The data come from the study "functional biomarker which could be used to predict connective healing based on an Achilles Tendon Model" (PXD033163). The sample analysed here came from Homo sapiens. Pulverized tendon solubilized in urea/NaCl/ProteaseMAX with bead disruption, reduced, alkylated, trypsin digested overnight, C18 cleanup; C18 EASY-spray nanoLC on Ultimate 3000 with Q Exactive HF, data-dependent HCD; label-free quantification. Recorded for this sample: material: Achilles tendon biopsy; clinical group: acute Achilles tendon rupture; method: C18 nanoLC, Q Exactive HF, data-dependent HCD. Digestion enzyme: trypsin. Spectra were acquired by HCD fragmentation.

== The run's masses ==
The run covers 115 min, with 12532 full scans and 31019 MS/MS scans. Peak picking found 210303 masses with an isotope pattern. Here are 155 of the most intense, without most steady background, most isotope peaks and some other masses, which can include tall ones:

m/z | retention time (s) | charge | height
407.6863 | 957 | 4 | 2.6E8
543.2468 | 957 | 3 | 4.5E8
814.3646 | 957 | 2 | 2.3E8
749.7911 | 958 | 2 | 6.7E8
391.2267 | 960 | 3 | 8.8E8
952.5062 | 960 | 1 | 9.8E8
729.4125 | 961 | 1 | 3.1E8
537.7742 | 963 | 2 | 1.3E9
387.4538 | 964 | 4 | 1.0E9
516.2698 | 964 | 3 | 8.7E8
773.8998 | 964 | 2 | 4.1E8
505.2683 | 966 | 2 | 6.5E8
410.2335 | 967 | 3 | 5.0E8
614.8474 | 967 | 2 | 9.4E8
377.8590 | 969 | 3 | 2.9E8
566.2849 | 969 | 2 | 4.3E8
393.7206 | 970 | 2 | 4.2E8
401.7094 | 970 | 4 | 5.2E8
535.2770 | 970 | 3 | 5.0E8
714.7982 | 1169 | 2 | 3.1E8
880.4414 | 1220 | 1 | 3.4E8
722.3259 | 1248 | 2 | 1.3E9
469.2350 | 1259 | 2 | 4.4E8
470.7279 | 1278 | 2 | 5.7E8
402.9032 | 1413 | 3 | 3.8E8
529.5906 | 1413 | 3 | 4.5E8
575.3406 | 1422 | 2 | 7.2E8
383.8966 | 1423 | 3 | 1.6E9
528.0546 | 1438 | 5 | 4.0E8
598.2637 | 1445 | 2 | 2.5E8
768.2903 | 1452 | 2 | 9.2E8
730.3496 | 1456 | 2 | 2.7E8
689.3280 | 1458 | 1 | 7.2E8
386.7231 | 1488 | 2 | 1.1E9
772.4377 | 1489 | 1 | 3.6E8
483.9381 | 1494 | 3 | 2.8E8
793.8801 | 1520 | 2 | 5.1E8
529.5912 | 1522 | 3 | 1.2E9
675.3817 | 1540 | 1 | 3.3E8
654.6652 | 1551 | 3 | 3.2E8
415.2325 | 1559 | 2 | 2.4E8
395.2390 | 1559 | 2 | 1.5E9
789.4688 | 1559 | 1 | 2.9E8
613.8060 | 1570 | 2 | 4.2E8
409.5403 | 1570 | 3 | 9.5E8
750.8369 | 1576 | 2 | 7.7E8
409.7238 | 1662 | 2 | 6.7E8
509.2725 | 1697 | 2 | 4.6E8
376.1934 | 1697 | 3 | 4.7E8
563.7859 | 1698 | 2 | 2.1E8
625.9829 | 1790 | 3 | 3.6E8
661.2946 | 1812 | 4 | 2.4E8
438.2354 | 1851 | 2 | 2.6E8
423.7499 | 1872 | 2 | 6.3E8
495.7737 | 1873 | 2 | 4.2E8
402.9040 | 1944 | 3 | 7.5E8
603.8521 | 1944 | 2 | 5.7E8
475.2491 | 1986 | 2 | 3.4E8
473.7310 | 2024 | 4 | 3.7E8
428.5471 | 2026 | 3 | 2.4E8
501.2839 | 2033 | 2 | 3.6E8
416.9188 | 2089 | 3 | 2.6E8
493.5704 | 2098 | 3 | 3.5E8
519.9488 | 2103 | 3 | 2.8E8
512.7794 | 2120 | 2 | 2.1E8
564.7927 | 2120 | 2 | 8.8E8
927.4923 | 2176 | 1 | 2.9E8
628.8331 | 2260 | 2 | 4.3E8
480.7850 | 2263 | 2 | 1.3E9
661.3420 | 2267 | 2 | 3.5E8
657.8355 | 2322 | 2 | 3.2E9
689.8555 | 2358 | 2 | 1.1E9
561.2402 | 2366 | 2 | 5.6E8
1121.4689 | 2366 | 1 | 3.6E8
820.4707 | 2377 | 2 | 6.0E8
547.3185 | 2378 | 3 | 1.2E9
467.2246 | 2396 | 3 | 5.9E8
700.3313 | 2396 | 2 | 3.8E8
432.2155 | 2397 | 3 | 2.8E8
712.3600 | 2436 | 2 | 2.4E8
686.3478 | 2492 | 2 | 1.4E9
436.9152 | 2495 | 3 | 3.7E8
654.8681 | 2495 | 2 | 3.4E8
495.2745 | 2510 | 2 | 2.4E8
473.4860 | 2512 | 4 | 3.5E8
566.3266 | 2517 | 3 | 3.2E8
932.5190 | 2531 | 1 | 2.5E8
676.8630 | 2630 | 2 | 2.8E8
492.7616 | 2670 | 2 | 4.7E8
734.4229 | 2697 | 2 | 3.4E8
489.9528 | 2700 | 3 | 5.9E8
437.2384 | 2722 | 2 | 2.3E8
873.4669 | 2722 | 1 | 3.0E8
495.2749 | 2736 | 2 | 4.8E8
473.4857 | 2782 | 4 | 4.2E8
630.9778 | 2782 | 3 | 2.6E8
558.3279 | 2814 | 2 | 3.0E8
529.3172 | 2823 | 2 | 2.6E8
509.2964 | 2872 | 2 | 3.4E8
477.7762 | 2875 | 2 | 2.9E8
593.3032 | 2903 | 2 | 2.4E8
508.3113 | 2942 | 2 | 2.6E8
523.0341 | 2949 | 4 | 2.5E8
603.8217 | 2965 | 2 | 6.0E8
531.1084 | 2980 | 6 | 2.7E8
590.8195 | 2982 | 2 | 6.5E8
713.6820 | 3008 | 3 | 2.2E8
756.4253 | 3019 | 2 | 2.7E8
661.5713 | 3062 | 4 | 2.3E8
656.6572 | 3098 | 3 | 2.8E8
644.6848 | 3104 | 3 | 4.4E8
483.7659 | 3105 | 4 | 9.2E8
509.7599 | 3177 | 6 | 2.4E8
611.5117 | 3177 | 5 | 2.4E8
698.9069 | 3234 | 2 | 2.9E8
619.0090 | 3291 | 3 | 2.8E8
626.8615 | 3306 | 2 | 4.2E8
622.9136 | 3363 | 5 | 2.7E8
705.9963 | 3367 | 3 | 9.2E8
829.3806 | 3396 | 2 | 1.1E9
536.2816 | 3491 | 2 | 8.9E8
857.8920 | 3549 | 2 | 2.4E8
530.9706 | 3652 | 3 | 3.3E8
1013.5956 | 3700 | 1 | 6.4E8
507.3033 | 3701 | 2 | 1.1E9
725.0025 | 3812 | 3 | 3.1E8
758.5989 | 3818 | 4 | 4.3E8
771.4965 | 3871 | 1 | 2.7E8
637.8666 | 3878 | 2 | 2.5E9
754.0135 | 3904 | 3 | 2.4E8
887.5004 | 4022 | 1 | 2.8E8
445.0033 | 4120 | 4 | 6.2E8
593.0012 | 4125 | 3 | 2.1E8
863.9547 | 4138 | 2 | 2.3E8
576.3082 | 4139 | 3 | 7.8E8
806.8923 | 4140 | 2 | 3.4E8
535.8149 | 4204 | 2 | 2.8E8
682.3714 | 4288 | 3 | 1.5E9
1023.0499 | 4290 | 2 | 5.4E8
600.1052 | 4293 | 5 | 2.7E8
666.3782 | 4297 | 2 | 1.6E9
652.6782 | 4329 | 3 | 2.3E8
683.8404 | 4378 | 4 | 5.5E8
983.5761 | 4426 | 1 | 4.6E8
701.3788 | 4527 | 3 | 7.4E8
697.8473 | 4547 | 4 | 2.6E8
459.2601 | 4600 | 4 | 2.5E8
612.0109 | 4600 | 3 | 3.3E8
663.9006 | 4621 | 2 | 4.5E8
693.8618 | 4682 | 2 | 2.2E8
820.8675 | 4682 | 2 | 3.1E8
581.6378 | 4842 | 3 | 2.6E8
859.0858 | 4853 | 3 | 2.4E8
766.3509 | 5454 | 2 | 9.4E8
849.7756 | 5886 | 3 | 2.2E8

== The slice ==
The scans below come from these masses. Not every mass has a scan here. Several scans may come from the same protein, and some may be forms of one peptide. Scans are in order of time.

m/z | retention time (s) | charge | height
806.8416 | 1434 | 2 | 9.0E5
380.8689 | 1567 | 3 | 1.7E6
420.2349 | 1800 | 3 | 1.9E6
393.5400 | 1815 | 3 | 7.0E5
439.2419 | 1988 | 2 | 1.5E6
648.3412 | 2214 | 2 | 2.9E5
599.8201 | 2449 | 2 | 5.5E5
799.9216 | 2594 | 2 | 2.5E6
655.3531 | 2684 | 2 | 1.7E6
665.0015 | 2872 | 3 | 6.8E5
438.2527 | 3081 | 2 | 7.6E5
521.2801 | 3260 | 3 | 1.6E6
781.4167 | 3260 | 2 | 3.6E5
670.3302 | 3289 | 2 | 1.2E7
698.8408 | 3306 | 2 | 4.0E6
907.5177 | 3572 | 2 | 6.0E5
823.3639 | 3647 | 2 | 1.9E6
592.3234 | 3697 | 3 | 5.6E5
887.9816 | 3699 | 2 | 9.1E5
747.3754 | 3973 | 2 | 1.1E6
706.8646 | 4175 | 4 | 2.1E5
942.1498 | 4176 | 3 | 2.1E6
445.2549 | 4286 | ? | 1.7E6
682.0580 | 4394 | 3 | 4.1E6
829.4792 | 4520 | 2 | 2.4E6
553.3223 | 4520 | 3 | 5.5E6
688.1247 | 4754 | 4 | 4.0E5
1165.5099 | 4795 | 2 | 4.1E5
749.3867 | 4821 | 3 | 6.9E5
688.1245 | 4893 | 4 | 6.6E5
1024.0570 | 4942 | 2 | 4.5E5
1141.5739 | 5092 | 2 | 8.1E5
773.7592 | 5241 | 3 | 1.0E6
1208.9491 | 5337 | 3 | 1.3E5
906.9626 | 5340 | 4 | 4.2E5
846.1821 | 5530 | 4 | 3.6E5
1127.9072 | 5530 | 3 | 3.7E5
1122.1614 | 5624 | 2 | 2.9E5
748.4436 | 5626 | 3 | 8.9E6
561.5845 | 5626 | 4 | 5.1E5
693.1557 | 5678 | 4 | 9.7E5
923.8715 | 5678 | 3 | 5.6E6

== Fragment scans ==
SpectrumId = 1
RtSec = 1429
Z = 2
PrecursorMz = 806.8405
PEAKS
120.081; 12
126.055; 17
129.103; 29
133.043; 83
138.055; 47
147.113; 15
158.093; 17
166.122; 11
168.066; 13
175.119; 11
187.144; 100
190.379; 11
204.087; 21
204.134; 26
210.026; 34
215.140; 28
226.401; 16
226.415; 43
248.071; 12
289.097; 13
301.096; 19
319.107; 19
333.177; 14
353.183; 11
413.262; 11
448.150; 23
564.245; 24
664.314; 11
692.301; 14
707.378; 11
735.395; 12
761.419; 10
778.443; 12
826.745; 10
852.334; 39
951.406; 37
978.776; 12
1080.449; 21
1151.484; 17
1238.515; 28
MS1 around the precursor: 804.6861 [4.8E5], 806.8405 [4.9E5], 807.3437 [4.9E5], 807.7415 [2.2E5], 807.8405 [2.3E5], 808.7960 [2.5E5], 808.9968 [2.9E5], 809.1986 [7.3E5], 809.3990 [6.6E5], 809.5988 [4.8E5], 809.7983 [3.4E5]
Shortlist:
1. TLC[Carbamidomethyl]SAEVC[Carbamidomethyl]QC[Carbamidomethyl]AEGK 99%
Ions assigned:
129.10  y1-H2O
133.04  C(cam) immonium
147.11  y1
187.14  a2
204.13  y2
215.14  b2
301.10  internal C[Carbamidomethyl]SA-H2O
319.11  internal C[Carbamidomethyl]SA
333.18  y3
448.15  internal C[Carbamidomethyl]SAE
564.25  y5
692.30  y6
852.33  y7
951.41  y8
1080.45  y9
1151.48  y10
1238.52  y11

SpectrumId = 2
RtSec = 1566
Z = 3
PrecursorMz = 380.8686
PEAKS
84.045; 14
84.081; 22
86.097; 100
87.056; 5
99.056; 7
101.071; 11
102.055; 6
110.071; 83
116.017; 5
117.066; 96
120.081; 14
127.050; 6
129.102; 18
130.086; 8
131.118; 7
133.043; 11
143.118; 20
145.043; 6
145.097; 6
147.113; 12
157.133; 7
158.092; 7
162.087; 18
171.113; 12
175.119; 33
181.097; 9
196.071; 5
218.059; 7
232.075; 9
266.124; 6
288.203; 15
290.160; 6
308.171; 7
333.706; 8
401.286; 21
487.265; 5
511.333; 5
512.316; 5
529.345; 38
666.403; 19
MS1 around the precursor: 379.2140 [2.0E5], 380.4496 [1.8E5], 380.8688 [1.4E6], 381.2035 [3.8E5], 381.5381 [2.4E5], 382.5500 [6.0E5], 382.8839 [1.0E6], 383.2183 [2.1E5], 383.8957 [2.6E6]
Shortlist:
1. [Carbamidomethyl]-SC[Carbamidomethyl]GLHQLLR 75%
2. anything else 25%
Ions assigned:
84.05  Q-NH3 immonium
86.10  L/I immonium
101.07  Q immonium
110.07  H immonium
117.07  a1
133.04  C(cam) immonium
143.12  internal GL-CO
158.09  y1-NH3
171.11  internal GL
175.12  y1
218.06  internal C[Carbamidomethyl]G
266.12  internal HQ
288.20  y2
308.17  internal GLH
333.71  y5(2+)
401.29  y3
511.33  y4-H2O
512.32  y4-NH3
529.35  y4
666.40  y5

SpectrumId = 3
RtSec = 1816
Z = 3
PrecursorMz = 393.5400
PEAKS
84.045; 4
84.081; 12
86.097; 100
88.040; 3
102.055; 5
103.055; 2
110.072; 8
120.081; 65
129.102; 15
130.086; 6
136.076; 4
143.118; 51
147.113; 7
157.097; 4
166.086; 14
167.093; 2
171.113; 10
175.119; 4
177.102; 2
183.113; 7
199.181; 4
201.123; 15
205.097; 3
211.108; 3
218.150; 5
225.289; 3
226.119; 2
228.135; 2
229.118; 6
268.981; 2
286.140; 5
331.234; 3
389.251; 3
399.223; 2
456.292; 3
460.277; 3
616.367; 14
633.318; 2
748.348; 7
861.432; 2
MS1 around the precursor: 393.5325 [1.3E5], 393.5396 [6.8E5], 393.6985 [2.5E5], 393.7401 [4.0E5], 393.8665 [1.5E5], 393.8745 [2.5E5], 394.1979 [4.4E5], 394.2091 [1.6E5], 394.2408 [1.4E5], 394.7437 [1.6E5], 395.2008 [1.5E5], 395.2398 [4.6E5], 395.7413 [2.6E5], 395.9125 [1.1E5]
Shortlist:
1. FGLLDEDGK[Carbamidomethyl]K 70%
2. anything else 30%
Ions assigned:
84.05  E-H2O immonium
84.08  K-NH3 immonium
86.10  L/I immonium
88.04  D immonium
102.06  E immonium
120.08  F immonium
129.10  y1-H2O
130.09  y1-NH3
143.12  internal GL-CO
147.11  y1
171.11  internal GL
177.10  a2
201.12  internal LD-CO
205.10  b2
229.12  internal LD
389.25  y3
399.22  internal GLLD
633.32  y5
748.35  y6
861.43  y7

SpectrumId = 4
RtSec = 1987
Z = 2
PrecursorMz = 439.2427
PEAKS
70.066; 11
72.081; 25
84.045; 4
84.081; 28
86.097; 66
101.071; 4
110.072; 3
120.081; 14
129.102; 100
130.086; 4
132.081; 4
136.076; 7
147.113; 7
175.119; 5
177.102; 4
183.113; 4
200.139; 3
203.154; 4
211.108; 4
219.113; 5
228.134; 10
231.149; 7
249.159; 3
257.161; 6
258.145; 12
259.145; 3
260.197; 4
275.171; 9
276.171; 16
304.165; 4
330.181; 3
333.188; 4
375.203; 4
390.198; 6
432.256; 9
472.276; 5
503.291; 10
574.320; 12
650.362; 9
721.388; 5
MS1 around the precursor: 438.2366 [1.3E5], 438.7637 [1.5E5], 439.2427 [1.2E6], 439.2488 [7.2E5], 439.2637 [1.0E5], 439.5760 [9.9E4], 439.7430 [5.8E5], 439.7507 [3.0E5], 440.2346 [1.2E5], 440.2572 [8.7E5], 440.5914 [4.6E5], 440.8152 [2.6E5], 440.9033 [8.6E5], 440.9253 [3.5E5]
Shortlist:
1. [Carbamidomethyl]-VFALDQK 85%
2. anything else 15%
Ions assigned:
72.08  V immonium
84.05  Q-NH3 immonium
84.08  K-NH3 immonium
86.10  L/I immonium
101.07  Q immonium
120.08  F immonium
129.10  a1
130.09  y1-NH3
147.11  y1
219.11  internal FA
257.16  y2-H2O
258.15  y2-NH3
275.17  y2
276.17  a2
304.17  b2
375.20  b3
390.20  y3
574.32  y5
721.39  y6

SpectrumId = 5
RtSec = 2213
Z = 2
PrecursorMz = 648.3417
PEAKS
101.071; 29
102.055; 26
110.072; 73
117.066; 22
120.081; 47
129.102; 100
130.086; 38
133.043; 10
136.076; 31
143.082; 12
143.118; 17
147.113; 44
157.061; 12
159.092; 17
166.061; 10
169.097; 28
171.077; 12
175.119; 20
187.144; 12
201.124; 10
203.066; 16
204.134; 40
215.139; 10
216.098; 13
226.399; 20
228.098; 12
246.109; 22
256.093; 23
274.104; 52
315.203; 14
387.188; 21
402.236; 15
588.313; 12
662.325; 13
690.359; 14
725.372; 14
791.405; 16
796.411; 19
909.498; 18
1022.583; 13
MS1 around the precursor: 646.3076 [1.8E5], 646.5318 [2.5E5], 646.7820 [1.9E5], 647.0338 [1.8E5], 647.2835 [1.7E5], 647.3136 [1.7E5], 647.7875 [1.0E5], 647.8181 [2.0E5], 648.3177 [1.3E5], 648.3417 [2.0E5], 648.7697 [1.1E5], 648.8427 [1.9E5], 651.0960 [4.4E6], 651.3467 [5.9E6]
Shortlist:
1. [Carbamidomethyl]-SEILAHWSPAK 70%
2. anything else 30%
Ions assigned:
102.06  E immonium
110.07  H immonium
117.07  a1
129.10  y1-H2O
130.09  y1-NH3
147.11  y1
159.09  W immonium
169.10  internal PA
201.12  y2-NH3
246.11  a2
256.09  b2-H2O
274.10  b2
315.20  y3
387.19  b3
402.24  y4
588.31  y5
690.36  b6-H2O
725.37  y6
796.41  y7
909.50  y8
1022.58  y9

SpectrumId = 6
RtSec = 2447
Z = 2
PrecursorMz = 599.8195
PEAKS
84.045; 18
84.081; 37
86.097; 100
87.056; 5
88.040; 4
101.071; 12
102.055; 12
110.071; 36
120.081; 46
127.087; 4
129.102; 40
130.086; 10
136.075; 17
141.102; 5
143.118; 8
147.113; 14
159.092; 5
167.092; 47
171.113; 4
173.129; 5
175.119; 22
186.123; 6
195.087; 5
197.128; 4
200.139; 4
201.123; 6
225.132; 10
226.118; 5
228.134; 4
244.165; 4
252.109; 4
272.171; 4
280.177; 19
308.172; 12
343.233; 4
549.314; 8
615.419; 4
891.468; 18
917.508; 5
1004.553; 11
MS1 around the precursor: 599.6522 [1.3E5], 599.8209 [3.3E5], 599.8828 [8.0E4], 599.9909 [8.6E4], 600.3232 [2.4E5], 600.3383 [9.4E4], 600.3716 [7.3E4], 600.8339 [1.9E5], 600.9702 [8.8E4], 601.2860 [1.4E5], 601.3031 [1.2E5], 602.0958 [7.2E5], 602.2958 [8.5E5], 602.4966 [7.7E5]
Shortlist:
1. H[Carbamidomethyl]INIDQFVR 55%
2. [Carbamidomethyl]-HINIDQFVR 30%
Ions assigned (first sequence):
84.05  Q-NH3 immonium
86.10  L/I immonium
87.06  N immonium
88.04  D immonium
101.07  Q immonium
110.07  H immonium
120.08  F immonium
167.09  a1
175.12  y1
200.14  internal IN-CO
228.13  internal IN
280.18  a2
308.17  b2
549.31  y4
891.47  y7
1004.55  y8

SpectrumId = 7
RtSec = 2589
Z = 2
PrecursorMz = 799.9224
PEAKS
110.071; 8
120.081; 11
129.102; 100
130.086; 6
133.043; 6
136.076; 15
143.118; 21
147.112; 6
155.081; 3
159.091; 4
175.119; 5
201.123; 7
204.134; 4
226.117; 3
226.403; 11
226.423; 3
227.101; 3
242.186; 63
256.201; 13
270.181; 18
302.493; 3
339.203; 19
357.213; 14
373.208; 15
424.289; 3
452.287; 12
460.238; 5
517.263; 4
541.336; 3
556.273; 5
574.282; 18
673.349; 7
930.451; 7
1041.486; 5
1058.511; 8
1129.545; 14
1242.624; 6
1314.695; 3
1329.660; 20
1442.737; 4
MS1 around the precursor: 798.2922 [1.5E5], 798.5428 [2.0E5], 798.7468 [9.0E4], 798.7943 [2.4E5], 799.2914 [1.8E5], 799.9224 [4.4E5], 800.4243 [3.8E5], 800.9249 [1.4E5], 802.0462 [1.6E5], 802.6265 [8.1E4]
Shortlist:
1. [Carbamidomethyl]-VLSLAQEQVGGSPEK 85%
2. anything else 15%
Ions assigned:
129.10  a1
130.09  y1-NH3
147.11  y1
201.12  internal LS
227.10  internal PE
242.19  a2
270.18  b2
339.20  b3-H2O
357.21  b3
373.21  y3
452.29  b4-H2O
460.24  y4
517.26  y5
541.34  b5
556.27  y6-H2O
574.28  y6
673.35  y7
930.45  y9
1041.49  y10-NH3
1058.51  y10
1129.55  y11
1242.62  y12
1329.66  y13
1442.74  y14

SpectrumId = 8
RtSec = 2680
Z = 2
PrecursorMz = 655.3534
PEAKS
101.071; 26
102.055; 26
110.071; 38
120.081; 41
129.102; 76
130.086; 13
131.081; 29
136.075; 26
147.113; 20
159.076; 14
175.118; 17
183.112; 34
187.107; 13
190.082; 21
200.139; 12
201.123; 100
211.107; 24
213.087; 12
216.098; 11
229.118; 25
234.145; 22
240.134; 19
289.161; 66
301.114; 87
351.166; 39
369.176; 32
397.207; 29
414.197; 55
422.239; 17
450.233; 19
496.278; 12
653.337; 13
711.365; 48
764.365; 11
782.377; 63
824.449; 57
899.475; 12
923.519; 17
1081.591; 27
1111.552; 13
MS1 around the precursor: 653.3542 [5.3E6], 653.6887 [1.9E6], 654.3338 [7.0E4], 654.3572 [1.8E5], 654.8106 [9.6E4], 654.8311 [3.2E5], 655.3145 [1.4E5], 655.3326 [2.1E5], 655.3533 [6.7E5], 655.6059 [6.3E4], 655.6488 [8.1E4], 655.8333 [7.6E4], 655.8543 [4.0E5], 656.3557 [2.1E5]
Shortlist:
1. EVGTVLSQVYSK 99%
Ions assigned:
101.07  Q immonium
102.06  a1
129.10  y1-H2O
130.09  y1-NH3
136.08  Y immonium
147.11  y1
201.12  a2
211.11  b2-H2O
229.12  b2
234.15  y2
369.18  b4-H2O
397.21  y3
496.28  y4
711.37  y6
824.45  y7
923.52  y8
1081.59  y10

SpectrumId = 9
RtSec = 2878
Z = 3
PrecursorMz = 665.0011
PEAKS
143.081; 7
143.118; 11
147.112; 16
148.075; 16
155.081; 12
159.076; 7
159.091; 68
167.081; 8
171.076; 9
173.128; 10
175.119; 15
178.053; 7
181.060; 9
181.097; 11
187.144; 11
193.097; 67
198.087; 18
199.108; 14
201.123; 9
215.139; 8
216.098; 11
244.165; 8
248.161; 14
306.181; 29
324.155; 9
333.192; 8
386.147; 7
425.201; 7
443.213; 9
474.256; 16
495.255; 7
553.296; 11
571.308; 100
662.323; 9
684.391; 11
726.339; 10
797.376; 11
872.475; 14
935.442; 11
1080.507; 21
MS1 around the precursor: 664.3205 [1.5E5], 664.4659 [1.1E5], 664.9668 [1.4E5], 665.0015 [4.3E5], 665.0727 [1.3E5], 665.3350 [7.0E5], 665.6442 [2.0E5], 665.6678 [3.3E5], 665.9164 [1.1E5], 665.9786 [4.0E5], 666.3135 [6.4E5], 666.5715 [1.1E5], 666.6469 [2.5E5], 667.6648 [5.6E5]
Shortlist:
1. [Carbamidomethyl]-YLDKTEQWSTLPPETK 35%
2. anything else 65%
Ions assigned:
147.11  y1
159.09  W immonium
187.14  internal TL-CO
193.10  a1
215.14  internal TL
248.16  y2
306.18  a2
324.16  internal PPE
425.20  internal PPET
474.26  y4
553.30  y5-H2O
571.31  y5
684.39  y6
872.48  y8
935.44  b7

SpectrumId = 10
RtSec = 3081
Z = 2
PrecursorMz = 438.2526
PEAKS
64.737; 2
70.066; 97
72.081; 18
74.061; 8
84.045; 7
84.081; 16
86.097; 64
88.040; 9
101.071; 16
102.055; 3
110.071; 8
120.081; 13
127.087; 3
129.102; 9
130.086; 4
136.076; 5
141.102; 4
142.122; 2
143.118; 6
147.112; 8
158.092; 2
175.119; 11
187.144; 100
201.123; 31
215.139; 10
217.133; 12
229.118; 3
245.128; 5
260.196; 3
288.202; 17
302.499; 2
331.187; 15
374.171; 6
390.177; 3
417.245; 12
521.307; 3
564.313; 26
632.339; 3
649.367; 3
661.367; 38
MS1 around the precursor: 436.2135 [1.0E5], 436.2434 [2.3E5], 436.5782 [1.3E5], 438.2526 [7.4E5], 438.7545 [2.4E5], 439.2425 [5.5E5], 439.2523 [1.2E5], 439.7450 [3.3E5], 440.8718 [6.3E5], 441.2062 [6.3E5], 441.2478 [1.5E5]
Shortlist:
1. TLPFELR 99%
Ions assigned:
70.07  P immonium
74.06  a1
84.05  E-H2O immonium
86.10  L/I immonium
102.06  E immonium
120.08  F immonium
158.09  y1-NH3
175.12  y1
187.14  a2
215.14  b2
217.13  internal PF-CO
245.13  internal PF
288.20  y2
331.19  y5(2+)
374.17  internal PFE
417.25  y3
564.31  y4
661.37  y5

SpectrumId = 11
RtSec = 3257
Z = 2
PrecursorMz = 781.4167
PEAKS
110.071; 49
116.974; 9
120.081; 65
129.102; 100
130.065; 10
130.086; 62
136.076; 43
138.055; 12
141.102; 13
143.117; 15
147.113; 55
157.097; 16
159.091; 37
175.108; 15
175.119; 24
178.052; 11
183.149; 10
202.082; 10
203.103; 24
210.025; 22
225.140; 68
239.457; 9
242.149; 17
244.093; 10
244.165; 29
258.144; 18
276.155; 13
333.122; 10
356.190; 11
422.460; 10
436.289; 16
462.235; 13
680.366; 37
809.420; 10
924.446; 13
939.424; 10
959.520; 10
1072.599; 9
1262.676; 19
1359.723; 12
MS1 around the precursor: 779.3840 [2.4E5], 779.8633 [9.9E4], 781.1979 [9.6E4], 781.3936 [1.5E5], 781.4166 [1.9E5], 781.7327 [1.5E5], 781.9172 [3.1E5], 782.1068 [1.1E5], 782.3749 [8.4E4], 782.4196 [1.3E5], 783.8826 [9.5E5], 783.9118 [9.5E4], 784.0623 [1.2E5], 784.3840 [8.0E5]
Shortlist:
1. TTPPLKDFSLWEK 99%
Ions assigned:
120.08  F immonium
129.10  y1-H2O
130.09  y1-NH3
147.11  y1
159.09  W immonium
175.11  a2
203.10  b2
258.14  y2-H2O
276.16  y2
436.29  internal PPLK
462.24  y3
680.37  y11(2+)
809.42  y6
924.45  y7
1262.68  y10
1359.72  y11

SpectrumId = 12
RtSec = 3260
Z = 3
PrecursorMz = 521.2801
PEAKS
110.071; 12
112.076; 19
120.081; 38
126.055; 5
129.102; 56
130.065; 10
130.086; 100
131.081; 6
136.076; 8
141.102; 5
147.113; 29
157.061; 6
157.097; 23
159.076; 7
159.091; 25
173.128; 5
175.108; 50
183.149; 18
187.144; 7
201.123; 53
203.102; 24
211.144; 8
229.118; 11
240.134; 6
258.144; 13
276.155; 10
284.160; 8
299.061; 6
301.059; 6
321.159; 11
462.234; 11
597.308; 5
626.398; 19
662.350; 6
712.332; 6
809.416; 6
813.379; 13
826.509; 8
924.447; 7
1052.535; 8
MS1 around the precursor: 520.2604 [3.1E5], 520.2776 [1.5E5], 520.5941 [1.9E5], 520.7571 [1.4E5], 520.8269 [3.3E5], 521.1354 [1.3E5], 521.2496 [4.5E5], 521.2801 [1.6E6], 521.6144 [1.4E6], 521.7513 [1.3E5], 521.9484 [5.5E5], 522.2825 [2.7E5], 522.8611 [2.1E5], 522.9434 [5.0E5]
The same neutral mass as scan 11, in a different charge state and at about the same time. Shared peaks include scan 11's b2, y1, y2, y3, y6 and y7.
Shortlist:
1. TTPPLKDFSLWEK 99%
Ions assigned:
120.08  F immonium
129.10  y1-H2O
130.09  y1-NH3
147.11  y1
159.09  W immonium
173.13  internal SL-CO
175.11  a2
183.15  internal PL-CO
201.12  internal SL
203.10  b2
211.14  internal PL
258.14  y2-H2O
276.16  y2
462.23  y3
662.35  y5
809.42  y6
924.45  y7
1052.54  y8

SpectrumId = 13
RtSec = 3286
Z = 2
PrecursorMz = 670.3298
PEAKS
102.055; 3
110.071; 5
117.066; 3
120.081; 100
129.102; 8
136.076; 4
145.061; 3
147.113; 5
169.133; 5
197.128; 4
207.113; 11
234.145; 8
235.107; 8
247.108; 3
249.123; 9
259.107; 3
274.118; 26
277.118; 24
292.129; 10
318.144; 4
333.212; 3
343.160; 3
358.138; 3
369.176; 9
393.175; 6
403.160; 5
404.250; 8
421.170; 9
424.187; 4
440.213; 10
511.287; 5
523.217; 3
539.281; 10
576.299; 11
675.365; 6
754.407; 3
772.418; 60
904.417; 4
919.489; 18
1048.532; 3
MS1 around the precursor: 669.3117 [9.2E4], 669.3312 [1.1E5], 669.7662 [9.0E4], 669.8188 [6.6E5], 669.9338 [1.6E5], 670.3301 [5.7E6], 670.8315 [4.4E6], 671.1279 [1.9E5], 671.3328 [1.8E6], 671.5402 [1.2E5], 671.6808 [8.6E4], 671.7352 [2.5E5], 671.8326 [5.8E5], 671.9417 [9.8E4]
Shortlist:
1. GSFEFPVGDAVSK 99%
Ions assigned:
102.06  E immonium
117.07  a2
120.08  F immonium
129.10  y1-H2O
145.06  b2
147.11  y1
169.13  internal PV-CO
197.13  internal PV
207.11  internal SF-CO
234.15  y2
235.11  internal SF
249.12  internal FE-CO
259.11  internal FE-H2O
274.12  b3-H2O
277.12  internal FE
292.13  b3
333.21  y3
343.16  internal VGDA
369.18  internal PVGD
393.18  a4
403.16  b4-H2O
404.25  y4
421.17  b4
424.19  internal FEF
440.21  internal PVGDA
539.28  internal PVGDAV
576.30  y6
675.37  y7
754.41  y8-H2O
772.42  y8
919.49  y9
1048.53  y10

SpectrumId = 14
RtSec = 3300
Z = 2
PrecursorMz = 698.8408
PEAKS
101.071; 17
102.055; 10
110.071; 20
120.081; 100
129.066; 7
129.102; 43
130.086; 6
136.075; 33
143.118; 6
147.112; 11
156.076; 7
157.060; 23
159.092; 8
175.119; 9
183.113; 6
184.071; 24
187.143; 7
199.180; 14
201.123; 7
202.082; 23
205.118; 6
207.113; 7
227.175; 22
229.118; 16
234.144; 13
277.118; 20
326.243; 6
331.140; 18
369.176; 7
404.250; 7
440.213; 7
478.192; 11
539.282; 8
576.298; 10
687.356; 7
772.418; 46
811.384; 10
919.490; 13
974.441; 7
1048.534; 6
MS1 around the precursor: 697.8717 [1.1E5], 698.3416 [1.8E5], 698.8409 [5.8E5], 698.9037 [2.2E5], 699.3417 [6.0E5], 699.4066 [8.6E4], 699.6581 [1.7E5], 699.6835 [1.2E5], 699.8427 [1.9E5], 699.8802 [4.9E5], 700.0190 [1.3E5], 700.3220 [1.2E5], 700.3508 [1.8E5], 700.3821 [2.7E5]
Against scan 13, the neutral mass is about 57.02 Da heavier. Recurring here: scan 13's y1, y2, y4, y6, y8, y9 and y10. Shifted by that mass: scan 13's b2 to 202.08, b4 to 478.19.
Shortlist:
1. [Carbamidomethyl]-GSFEFPVGDAVSK 70%
2. anything else 30%
Ions assigned:
102.06  E immonium
120.08  F immonium
129.10  y1-H2O
130.09  y1-NH3
147.11  y1
184.07  b2-H2O
202.08  b2
234.14  y2
277.12  internal FE
331.14  b3-H2O
369.18  internal PVGD
404.25  y4
440.21  internal PVGDA
478.19  b4
539.28  internal PVGDAV
576.30  y6
772.42  y8
919.49  y9
1048.53  y10

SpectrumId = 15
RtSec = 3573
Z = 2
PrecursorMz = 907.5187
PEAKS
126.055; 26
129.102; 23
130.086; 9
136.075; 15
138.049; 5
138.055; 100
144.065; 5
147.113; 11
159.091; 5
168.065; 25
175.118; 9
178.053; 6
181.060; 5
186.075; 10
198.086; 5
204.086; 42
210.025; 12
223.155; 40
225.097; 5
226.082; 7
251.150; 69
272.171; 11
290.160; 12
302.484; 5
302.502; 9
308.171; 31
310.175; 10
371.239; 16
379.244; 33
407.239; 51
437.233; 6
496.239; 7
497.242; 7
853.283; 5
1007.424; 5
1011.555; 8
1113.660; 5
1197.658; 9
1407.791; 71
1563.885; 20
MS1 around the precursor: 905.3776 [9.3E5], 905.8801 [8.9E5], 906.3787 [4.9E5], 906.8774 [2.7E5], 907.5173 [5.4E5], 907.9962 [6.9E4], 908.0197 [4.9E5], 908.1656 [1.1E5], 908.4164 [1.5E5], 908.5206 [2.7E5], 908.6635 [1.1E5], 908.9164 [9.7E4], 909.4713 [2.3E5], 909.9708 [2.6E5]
Shortlist:
1. HLGVPLSVGVQLQDVPR 99%
Ions assigned:
175.12  y1
223.16  a2
251.15  b2
272.17  y2
290.16  b3-H2O
308.17  b3
371.24  y3
379.24  a4
407.24  b4
1011.56  y9
1197.66  y11
1407.79  y13
1563.89  y15

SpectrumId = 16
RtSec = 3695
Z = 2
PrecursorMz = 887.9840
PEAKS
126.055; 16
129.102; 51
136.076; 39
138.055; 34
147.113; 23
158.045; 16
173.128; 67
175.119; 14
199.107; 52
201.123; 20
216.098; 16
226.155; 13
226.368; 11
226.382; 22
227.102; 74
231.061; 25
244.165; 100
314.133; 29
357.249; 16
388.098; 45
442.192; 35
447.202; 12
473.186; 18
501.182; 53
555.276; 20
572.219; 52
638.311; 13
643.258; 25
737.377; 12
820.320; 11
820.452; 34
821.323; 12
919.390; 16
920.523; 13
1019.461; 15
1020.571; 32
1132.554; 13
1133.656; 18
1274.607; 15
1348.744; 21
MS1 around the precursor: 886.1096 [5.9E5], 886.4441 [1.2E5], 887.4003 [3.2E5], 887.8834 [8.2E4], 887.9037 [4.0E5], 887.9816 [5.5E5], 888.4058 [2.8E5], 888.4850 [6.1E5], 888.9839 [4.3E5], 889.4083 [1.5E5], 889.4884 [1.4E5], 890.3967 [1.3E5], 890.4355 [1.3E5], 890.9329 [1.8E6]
Shortlist:
1. TVPESQLTVSQFTLPK 99%
Ions assigned:
129.10  y1-H2O
147.11  y1
173.13  a2
201.12  b2
226.16  y2-H2O
244.17  y2
314.13  internal PES
357.25  y3
442.19  internal PESQ
555.28  internal PESQL
737.38  b7-H2O
820.45  y7
1020.57  y9
1133.66  y10
1348.74  y12

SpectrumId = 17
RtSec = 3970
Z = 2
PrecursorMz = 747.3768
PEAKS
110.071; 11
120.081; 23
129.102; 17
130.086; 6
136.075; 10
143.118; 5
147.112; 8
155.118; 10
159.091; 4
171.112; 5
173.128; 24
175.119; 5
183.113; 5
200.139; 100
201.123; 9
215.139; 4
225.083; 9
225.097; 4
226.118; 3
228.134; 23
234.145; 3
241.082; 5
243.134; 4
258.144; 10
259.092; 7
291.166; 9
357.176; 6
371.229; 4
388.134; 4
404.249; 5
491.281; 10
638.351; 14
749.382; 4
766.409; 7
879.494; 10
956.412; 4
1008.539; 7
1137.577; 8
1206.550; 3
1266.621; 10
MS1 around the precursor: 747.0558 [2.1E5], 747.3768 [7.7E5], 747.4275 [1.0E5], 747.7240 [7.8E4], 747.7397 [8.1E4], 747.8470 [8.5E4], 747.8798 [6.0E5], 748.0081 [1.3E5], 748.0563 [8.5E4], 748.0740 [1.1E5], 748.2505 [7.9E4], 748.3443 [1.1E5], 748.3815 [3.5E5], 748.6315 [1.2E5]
Shortlist:
1. [Carbamidomethyl]-GLEEELQFSLGSK 70%
2. anything else 30%
Ions assigned:
120.08  F immonium
129.10  y1-H2O
130.09  y1-NH3
143.12  internal LG-CO
147.11  y1
171.11  internal LG
173.13  internal SL-CO
183.11  internal SL-H2O
200.14  a2
201.12  internal SL
215.14  internal LE-CO
228.13  b2
234.15  y2
241.08  internal EE-H2O
243.13  internal LE
258.14  internal SLG
259.09  internal EE
291.17  y3
357.18  b3
388.13  internal EEE
404.25  y4
491.28  y5
638.35  y6
749.38  y7-NH3
766.41  y7
879.49  y8
1008.54  y9
1137.58  y10
1266.62  y11

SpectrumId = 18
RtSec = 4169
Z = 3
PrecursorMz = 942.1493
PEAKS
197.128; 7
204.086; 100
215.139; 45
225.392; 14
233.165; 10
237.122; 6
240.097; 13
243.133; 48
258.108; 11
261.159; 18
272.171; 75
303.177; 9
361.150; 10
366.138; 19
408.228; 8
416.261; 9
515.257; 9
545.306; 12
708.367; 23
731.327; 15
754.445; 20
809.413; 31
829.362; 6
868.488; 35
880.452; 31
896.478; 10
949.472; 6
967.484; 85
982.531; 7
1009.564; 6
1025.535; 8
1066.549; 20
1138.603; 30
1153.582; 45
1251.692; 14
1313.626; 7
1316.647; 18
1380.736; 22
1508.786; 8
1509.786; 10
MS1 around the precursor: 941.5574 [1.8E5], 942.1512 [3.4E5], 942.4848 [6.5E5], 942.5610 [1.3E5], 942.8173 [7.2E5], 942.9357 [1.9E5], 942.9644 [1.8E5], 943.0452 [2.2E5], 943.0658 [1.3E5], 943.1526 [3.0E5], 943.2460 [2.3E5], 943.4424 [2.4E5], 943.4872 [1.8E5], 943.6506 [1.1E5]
Shortlist:
1. LELELRPTGEIEQYSVSATYELQR 99%
Ions assigned:
215.14  a2
240.10  internal EQ-H2O
243.13  b2
258.11  internal EQ
303.18  y2
416.26  y3
545.31  y4
708.37  y5
754.45  b6
809.41  y6
880.45  y7
949.47  y8-H2O
967.48  y8
1009.56  b9
1066.55  y9
1138.60  b10
1153.58  y10
1251.69  b11
1316.65  y11
1380.74  b12
1508.79  b13
1509.79  b13 isotope
Probably mixed in: IFFYDSENPPASEVLR [z=2] - b2 261.16, b3 408.23, y8 868.49, y9 982.53, y12 1313.63

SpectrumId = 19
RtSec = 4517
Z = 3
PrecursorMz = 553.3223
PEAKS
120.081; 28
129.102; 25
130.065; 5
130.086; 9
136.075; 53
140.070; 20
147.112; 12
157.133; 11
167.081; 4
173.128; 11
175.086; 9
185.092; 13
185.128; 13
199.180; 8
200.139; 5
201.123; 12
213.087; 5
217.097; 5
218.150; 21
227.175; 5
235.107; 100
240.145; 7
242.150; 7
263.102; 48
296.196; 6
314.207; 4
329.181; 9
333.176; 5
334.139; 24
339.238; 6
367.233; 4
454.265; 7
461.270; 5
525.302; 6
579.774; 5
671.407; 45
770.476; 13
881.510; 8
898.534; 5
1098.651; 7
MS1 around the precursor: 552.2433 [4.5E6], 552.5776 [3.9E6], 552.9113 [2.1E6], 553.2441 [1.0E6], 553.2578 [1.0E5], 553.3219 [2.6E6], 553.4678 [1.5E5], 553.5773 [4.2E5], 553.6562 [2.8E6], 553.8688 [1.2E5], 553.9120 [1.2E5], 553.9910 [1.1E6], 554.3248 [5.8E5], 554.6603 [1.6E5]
Shortlist:
1. DFALLSLQVPLKDAK 99%
Ions assigned:
120.08  F immonium
129.10  y1-H2O
130.09  y1-NH3
147.11  y1
157.13  internal AL-CO
185.13  internal AL
199.18  internal LL-CO
200.14  y2-H2O
201.12  y2-NH3
218.15  y2
227.18  internal LL
235.11  a2
242.15  internal LQ
263.10  b2
296.20  internal LLS-H2O
314.21  internal LLS
329.18  internal SLQ
333.18  y3
334.14  b3
339.24  internal PLK
454.27  internal PLKD
461.27  y4
525.30  internal PLKDA
671.41  y6
770.48  y7
881.51  y8-NH3
898.53  y8
1098.65  y10

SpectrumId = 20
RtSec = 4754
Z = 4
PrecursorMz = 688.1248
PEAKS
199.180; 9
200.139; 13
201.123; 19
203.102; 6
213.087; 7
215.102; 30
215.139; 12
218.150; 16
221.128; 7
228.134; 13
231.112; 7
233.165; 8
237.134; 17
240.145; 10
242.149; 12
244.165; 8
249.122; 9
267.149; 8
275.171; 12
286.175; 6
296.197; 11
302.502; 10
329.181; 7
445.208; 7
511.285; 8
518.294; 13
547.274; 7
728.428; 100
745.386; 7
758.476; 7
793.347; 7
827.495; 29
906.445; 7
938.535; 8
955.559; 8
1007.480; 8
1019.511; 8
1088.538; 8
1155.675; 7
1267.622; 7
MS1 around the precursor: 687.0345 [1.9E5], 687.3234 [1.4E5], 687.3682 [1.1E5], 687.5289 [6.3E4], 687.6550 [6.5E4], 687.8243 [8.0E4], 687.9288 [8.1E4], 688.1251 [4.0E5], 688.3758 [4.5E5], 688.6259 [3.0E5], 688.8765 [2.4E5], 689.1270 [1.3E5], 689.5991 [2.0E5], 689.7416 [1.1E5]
Shortlist:
1. VDFTLSSERDFALLSLQVPLK[Carbamidomethyl]DAK 25%
2. VDFTLSSERDFALLSLQVPLKD[Carbamidomethyl]AK 15%
3. anything else 60%
Ions assigned (first sequence):
200.14  y2-H2O
201.12  y2-NH3
215.10  b2
215.14  internal TL
218.15  y2
221.13  internal FT-CO
228.13  internal QV
231.11  internal FT-H2O
242.15  internal LQ
249.12  internal FT
329.18  internal SLQ
445.21  b4-H2O
511.29  internal PLK[Carbamidomethyl]D
518.29  y4
728.43  y6
827.50  y7
938.54  y8-NH3
955.56  y8
1155.68  y10

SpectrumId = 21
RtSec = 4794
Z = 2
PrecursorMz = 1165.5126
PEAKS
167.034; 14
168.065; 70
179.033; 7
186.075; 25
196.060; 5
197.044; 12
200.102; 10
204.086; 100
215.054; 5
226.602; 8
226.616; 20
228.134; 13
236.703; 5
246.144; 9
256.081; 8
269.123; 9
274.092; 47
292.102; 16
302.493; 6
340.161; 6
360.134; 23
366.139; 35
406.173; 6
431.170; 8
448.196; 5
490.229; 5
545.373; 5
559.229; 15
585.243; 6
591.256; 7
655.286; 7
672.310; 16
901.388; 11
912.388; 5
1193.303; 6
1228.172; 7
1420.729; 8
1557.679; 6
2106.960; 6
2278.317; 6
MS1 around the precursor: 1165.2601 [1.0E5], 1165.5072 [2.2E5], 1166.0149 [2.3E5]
Shortlist:
1. [Carbamidomethyl]-AAC[Carbamidomethyl]AQLNDFLQEYGTQGC[Carbamidomethyl]QV 75%
2. anything else 25%
Ions assigned:
200.10  b2
228.13  y2-H2O
246.14  y2
360.13  b3
406.17  y3
431.17  b4
559.23  b5
591.26  y5
655.29  b6-NH3
672.31  b6
901.39  b8
912.39  y8

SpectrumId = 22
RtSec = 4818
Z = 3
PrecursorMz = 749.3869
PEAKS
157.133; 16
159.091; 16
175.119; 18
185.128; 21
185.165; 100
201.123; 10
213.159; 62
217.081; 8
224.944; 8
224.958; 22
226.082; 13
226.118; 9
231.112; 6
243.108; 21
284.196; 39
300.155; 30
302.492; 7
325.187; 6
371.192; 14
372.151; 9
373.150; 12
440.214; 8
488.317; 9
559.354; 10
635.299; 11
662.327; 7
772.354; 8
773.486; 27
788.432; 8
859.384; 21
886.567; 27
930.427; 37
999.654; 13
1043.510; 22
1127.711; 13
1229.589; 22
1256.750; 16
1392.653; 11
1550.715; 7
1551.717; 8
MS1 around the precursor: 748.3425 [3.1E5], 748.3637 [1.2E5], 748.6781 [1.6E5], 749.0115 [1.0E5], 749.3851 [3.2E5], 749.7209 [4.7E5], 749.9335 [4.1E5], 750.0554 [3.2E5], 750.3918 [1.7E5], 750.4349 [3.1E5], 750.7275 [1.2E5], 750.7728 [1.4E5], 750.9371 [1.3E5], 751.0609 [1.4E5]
Shortlist:
1. VIALDALSAYWIASHTTEER 99%
Ions assigned:
157.13  internal IA-CO
159.09  W immonium
175.12  y1
185.13  internal IA
185.17  a2
201.12  internal LS
213.16  b2
284.20  b3
300.16  internal ALD
371.19  internal ALDA
635.30  y5
772.35  y6
859.38  y7
930.43  y8
1043.51  y9
1229.59  y10
1392.65  y11
1550.72  y13
1551.72  y13 isotope

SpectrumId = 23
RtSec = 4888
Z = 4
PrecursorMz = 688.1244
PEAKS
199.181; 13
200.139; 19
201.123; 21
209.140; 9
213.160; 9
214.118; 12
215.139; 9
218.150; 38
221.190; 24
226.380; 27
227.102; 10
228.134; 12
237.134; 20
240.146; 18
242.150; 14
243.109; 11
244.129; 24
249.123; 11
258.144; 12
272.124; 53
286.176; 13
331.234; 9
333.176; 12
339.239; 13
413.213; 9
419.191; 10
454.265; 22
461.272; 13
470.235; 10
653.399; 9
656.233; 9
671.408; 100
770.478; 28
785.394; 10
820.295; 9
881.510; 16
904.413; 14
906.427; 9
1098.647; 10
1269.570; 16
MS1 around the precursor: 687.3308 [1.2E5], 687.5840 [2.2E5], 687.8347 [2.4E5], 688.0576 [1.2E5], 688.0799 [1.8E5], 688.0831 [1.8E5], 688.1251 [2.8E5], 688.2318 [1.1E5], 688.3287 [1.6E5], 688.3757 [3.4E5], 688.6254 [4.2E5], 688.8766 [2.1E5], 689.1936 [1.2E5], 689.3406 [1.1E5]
Shortlist:
1. [Carbamidomethyl]-VDFTLSSERDFALLSLQVPLKDAK 40%
2. anything else 60%
Ions assigned:
200.14  y2-H2O
201.12  y2-NH3
215.14  internal TL
218.15  y2
228.13  internal QV
242.15  internal LQ
244.13  a2
249.12  internal FT
272.12  b2
333.18  y3
339.24  internal PLK
419.19  b3
454.27  internal PLKD
461.27  y4
653.40  y6-H2O
671.41  y6
770.48  y7
881.51  y8-NH3
1098.65  y10

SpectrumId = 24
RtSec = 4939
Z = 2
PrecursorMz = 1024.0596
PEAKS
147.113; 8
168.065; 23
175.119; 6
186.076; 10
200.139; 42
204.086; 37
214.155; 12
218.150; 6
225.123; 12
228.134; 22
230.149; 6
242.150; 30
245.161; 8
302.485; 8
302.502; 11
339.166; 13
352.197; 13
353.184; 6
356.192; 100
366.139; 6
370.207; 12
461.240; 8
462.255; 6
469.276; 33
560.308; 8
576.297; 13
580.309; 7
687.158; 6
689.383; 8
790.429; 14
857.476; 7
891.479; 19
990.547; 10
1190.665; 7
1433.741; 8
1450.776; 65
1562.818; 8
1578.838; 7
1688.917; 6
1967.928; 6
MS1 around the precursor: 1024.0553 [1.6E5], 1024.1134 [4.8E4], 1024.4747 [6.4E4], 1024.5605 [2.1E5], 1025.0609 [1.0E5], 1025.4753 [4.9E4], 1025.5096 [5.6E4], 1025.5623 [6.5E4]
Shortlist:
1. NLQLQPYSLVTTLNSDLK 99%
Ions assigned:
147.11  y1
200.14  a2
214.16  internal LQ-CO
228.13  b2
242.15  internal LQ
339.17  b3-NH3
356.19  b3
370.21  internal QLQ
461.24  internal PYSL
462.26  y4
469.28  b4
560.31  internal PYSLV
576.30  y5
580.31  b5-NH3
689.38  y6
790.43  y7
891.48  y8
990.55  y9
1190.67  y11
1433.74  y13-NH3
1450.78  y13
1578.84  y14

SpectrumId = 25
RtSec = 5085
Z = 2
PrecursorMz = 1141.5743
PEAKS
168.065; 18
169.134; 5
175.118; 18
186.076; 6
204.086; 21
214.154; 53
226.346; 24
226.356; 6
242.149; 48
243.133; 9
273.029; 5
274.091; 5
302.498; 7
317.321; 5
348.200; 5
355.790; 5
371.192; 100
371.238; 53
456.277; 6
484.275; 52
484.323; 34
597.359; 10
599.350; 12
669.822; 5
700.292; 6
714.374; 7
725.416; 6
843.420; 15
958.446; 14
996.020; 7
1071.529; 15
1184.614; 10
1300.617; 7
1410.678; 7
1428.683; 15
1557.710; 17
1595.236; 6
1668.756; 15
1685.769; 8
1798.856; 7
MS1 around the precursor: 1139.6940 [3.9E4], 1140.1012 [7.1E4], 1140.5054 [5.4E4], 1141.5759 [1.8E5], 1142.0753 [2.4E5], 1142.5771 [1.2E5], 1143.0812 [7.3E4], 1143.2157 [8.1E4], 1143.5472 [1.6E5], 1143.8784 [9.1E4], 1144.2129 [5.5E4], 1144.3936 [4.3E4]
Shortlist:
1. [Carbamidomethyl]-ALEILQEEDLIDEDDIPVR 75%
2. anything else 25%
Ions assigned:
175.12  y1
214.15  a2
242.15  b2
243.13  internal LE
371.19  b3
371.24  y3
456.28  a4
484.28  b4
484.32  y4
597.36  b5
599.35  y5
714.37  y6
725.42  b6
843.42  y7
958.45  y8
1071.53  y9
1184.61  y10
1410.68  y12-H2O
1428.68  y12
1557.71  y13
1668.76  y14-NH3
1685.77  y14

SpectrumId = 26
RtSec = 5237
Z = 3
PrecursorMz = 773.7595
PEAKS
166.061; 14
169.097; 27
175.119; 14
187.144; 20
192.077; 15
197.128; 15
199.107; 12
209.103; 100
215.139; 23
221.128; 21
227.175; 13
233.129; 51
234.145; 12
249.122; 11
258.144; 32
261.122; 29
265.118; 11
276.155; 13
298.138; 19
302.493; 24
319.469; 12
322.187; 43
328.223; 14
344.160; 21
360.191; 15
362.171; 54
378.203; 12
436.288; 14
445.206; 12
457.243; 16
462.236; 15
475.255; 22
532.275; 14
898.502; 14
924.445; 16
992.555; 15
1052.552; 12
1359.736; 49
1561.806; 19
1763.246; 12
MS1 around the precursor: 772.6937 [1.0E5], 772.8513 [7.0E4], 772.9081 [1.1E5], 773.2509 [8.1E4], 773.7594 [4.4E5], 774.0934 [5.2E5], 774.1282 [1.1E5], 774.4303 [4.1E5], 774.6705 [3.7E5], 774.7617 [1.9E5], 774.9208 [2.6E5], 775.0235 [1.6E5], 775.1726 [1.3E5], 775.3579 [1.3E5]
Shortlist:
1. [Carbamidomethyl]-LPYTIITTPPLKDFSLWEK 25%
2. anything else 75%
Ions assigned:
258.14  y2-H2O
276.16  y2
328.22  internal TII
344.16  internal PYT-H2O
360.19  internal YTI-H2O
362.17  internal PYT
378.20  internal YTI
436.29  internal PPLK
445.21  y3-NH3
462.24  y3
475.26  internal PYTI
532.28  b4
924.45  y7
1052.55  y8
1359.74  y11
1561.81  y13

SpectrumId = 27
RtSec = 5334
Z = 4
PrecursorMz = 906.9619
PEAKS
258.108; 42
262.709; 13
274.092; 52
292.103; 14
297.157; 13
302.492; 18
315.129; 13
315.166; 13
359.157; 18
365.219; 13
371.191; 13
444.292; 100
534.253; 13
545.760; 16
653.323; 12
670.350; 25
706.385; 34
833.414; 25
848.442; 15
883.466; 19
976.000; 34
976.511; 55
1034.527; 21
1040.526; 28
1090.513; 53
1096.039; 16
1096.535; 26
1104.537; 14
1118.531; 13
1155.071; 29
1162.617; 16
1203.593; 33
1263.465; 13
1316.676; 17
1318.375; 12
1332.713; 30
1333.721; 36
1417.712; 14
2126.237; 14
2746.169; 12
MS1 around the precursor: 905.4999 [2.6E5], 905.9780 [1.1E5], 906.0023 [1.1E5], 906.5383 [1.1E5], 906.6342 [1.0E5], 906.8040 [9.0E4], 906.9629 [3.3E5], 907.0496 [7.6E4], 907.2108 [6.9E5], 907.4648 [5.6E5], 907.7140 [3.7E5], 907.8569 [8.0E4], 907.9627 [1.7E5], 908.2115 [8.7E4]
Shortlist:
1. DKAQNLYQELLTQEGQASFQGLKDNVFDGLVR 90%
Ions assigned:
258.11  internal QE
297.16  b3-H2O
315.13  internal QEG
315.17  b3
359.16  internal TQE
371.19  internal QEL
444.29  y4
534.25  internal LYQE
545.76  b9(2+)
653.32  b6-NH3
670.35  b6
706.39  y6
833.41  b7
883.47  y16(2+)
976.00  y18(2+)
1034.53  y9
1040.53  y19(2+)
1090.51  b9
1096.04  y20-NH3(2+)
1096.54  y20-NH3(2+) isotope
1104.54  y20(2+)
1155.07  y21(2+)
1162.62  y10
1203.59  b10
1316.68  b11
1332.71  y12
1333.72  y12 isotope
1417.71  b12

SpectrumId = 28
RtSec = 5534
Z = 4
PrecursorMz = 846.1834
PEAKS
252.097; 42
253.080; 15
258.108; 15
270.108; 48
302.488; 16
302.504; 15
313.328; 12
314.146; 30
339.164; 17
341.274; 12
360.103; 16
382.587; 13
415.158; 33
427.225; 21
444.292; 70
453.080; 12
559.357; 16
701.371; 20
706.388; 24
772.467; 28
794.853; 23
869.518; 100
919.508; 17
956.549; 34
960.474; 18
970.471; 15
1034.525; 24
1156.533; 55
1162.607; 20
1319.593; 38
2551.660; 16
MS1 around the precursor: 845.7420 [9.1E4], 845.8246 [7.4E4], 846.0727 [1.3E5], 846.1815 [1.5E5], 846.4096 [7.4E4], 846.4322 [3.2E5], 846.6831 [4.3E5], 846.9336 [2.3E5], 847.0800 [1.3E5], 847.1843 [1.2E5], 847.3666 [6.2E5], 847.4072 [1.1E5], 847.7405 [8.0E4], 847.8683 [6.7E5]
Relative to scan 27, the neutral mass is about 243.11 Da lighter. Shared peaks include that scan's y4, y6, y9 and y10. Shifted by that mass: that scan's b6 to 427.23 (b4 here), b10 to 960.47 (b8 here).
Shortlist:
1. AQNLYQELLTQEGQASFQGLKDNVFDGLVR 90%
Ions assigned:
314.15  b3
427.23  b4
444.29  y4
706.39  y6
919.51  y8
960.47  b8
1034.53  y9
1162.61  y10

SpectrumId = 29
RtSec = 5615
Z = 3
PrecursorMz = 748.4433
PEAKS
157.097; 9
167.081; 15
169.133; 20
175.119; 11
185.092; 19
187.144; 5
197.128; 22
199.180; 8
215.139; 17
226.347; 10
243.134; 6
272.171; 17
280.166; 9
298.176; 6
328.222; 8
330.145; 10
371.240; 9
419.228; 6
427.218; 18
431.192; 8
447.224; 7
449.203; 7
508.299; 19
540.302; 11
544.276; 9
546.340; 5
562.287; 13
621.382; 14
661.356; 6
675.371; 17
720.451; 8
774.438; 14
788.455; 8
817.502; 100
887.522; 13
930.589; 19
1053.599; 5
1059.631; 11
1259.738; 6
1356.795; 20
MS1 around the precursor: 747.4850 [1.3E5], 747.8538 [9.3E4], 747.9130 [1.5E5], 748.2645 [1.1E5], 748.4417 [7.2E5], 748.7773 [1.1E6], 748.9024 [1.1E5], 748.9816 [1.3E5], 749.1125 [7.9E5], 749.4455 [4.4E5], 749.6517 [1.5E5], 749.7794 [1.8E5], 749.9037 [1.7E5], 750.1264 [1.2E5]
Shortlist:
1. VPSYTLILPSLELPVLHVPR 99%
Ions assigned:
157.10  internal PS-CO
167.08  internal PS-H2O
169.13  a2
175.12  y1
185.09  internal PS
187.14  internal TL-CO
197.13  b2
215.14  internal TL
243.13  internal LE
272.17  y2
280.17  internal LPS-H2O
298.18  internal LPS
328.22  internal TLI
371.24  y3
419.23  a4
427.22  internal PSLE
447.22  b4
449.20  internal PSYT
508.30  y4
540.30  internal PSLEL
546.34  internal PVLHV
562.29  internal PSYTL
621.38  y5
661.36  b6
675.37  internal PSYTLI
720.45  y6
774.44  b7
817.50  y7
887.52  b8
930.59  y8
1053.60  b10-H2O
1059.63  y9
1259.74  y11
1356.80  y12

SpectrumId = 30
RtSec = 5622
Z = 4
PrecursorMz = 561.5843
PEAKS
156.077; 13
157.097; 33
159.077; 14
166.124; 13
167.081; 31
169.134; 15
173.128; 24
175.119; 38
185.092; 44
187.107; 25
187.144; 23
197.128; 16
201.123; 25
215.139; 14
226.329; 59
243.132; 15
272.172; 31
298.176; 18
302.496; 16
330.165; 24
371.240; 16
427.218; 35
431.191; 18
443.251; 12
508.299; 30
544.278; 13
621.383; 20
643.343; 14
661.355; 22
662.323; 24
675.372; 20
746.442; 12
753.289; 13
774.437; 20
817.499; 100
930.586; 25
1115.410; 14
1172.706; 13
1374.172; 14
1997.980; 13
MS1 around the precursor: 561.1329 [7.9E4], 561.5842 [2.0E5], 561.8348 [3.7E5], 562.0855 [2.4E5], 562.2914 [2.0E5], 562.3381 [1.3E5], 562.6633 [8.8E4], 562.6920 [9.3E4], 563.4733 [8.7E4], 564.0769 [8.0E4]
Same neutral mass as scan 29, in a different charge state and at about the same time. The peaks in common include that scan's b7, y1, y2, y3, y4, y5, y7 and y8.
Shortlist:
1. VPSYTLILPSLELPVLHVPR 99%
Ions assigned:
169.13  a2
175.12  y1
197.13  b2
272.17  y2
298.18  internal LPS
330.17  internal SLE
371.24  y3
427.22  internal PSLE
443.25  internal SLEL
508.30  y4
621.38  y5
643.34  b6-H2O
661.36  b6
675.37  internal PSYTLI
746.44  a7
774.44  b7
817.50  y7
930.59  y8
1172.71  y10

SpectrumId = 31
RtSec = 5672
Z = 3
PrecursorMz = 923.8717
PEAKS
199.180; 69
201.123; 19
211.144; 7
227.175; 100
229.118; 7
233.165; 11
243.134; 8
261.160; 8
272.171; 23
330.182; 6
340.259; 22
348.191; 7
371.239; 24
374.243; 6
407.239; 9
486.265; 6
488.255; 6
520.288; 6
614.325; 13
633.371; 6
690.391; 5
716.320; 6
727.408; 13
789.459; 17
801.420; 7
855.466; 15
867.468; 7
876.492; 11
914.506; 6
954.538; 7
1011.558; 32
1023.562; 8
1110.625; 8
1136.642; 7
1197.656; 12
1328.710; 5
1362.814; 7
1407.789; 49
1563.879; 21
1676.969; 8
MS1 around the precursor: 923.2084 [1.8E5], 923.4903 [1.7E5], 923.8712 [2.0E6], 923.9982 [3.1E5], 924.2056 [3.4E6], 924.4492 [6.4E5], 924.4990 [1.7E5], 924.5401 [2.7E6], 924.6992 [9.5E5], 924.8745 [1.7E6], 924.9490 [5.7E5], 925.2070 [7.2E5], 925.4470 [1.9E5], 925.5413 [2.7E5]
Compared with scan 15, this peptide measures about 955.57 Da heavier. Shared peaks include that scan's y2, y3, y9, y11, y13 and y15. Shifted by that mass: scan 15's b4 to 1362.81 (b13 here).
Shortlist:
1. LLLFSPSVVHLGVPLSVGVQLQDVPR 99%
Ions assigned:
199.18  a2
201.12  internal LS
211.14  internal PL
227.18  b2
233.17  internal LF-CO
261.16  internal LF
272.17  y2
330.18  internal LFS-H2O
340.26  b3
348.19  internal LFS
371.24  y3
374.24  internal LLF
407.24  internal VHLG
486.27  y4
520.29  internal PSVVH
614.33  y5
633.37  internal PSVVHL
727.41  y6
855.47  y7
954.54  y8
1011.56  y9
1110.63  y10
1197.66  y11
1362.81  b13
1407.79  y13
1563.88  y15
1676.97  y16

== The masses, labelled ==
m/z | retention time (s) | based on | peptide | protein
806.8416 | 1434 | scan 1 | TLC[Carbamidomethyl]SAEVC[Carbamidomethyl]QC[Carbamidomethyl]AEGK | C4B (or a close relative)
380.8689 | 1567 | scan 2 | [Carbamidomethyl]-SC[Carbamidomethyl]GLHQLLR (uncertain) | C4B (or a close relative), if the peptide is right
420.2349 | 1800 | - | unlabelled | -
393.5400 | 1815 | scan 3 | FGLLDEDGK[Carbamidomethyl]K (uncertain) | C4B (or a close relative), if the peptide is right
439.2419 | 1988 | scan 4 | [Carbamidomethyl]-VFALDQK | C4B (or a close relative)
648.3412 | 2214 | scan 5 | [Carbamidomethyl]-SEILAHWSPAK (uncertain) | APOB, if the peptide is right
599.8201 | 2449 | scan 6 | H[Carbamidomethyl]INIDQFVR (site uncertain) | APOB
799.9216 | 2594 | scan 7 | [Carbamidomethyl]-VLSLAQEQVGGSPEK | C4B (or a close relative)
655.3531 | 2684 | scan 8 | EVGTVLSQVYSK | APOB
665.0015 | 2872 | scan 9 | [Carbamidomethyl]-YLDKTEQWSTLPPETK (only a guess) | C4B (or a close relative), if the peptide is right
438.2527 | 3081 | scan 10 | TLPFELR | APOB
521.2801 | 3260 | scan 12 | TTPPLKDFSLWEK | APOB
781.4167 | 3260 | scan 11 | TTPPLKDFSLWEK | APOB
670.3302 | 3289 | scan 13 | GSFEFPVGDAVSK | C4B (or a close relative)
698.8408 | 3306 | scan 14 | [Carbamidomethyl]-GSFEFPVGDAVSK (uncertain) | C4B (or a close relative), if the peptide is right
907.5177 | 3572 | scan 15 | HLGVPLSVGVQLQDVPR | C4B (or a close relative)
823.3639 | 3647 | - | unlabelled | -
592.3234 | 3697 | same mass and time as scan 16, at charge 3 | TVPESQLTVSQFTLPK | APOB
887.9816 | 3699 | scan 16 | TVPESQLTVSQFTLPK | APOB
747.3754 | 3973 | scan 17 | [Carbamidomethyl]-GLEEELQFSLGSK (uncertain) | C4B (or a close relative), if the peptide is right
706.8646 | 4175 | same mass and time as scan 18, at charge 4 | LELELRPTGEIEQYSVSATYELQR | APOB
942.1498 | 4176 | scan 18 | LELELRPTGEIEQYSVSATYELQR | APOB
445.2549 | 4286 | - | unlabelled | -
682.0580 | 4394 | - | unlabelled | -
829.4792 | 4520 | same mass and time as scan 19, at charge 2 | DFALLSLQVPLKDAK | C4B (or a close relative)
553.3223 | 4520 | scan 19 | DFALLSLQVPLKDAK | C4B (or a close relative)
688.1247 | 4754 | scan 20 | VDFTLSSERDFALLSLQVPLK[Carbamidomethyl]DAK (only a guess) | C4B (or a close relative), if the peptide is right
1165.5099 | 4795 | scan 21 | [Carbamidomethyl]-AAC[Carbamidomethyl]AQLNDFLQEYGTQGC[Carbamidomethyl]QV (uncertain) | C4B (or a close relative), if the peptide is right
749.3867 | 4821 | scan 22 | VIALDALSAYWIASHTTEER | C4B (or a close relative)
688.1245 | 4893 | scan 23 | [Carbamidomethyl]-VDFTLSSERDFALLSLQVPLKDAK (only a guess) | C4B (or a close relative), if the peptide is right
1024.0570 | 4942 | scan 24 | NLQLQPYSLVTTLNSDLK | APOB
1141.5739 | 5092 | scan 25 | [Carbamidomethyl]-ALEILQEEDLIDEDDIPVR (uncertain) | C4B (or a close relative), if the peptide is right
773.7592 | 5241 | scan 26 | [Carbamidomethyl]-LPYTIITTPPLKDFSLWEK (only a guess) | APOB, if the peptide is right
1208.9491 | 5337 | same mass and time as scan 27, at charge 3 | DKAQNLYQELLTQEGQASFQGLKDNVFDGLVR | APOB
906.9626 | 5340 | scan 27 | DKAQNLYQELLTQEGQASFQGLKDNVFDGLVR | APOB
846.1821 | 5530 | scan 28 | AQNLYQELLTQEGQASFQGLKDNVFDGLVR | APOB
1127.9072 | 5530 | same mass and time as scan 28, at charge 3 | AQNLYQELLTQEGQASFQGLKDNVFDGLVR | APOB
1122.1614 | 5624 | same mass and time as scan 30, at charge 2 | VPSYTLILPSLELPVLHVPR | APOB
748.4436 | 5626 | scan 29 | VPSYTLILPSLELPVLHVPR | APOB
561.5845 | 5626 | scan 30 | VPSYTLILPSLELPVLHVPR | APOB
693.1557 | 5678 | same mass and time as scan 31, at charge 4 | LLLFSPSVVHLGVPLSVGVQLQDVPR | C4B (or a close relative)
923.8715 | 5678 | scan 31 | LLLFSPSVVHLGVPLSVGVQLQDVPR | C4B (or a close relative)

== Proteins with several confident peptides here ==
- Scans 1, 4, 7, 13, 15, 19, 22 and 31: 8 peptides of Complement C4-B (C4B, P0C0L5). These scans cover residues 23-48, 81-95, 160-166, 917-929, 1085-1099, 1306-1325 and 1581-1594 of its 1744 residues. Each could also come from a close relative. Scans 2, 3, 9, 14, 17, 20, 21, 23 and 25 may belong here too.
- Scans 6, 8, 10, 11, 12, 16, 18, 24, 27, 28, 29 and 30: 10 peptides of Apolipoprotein B-100 (APOB, P04114). These scans cover residues 1001-1024, 1785-1802, 2101-2109, 3143-3155, 3292-3311, 3814-3829, 4146-4177, 4223-4234 and 4252-4258 of its 4563 residues. Scans 5 and 26 may belong here too.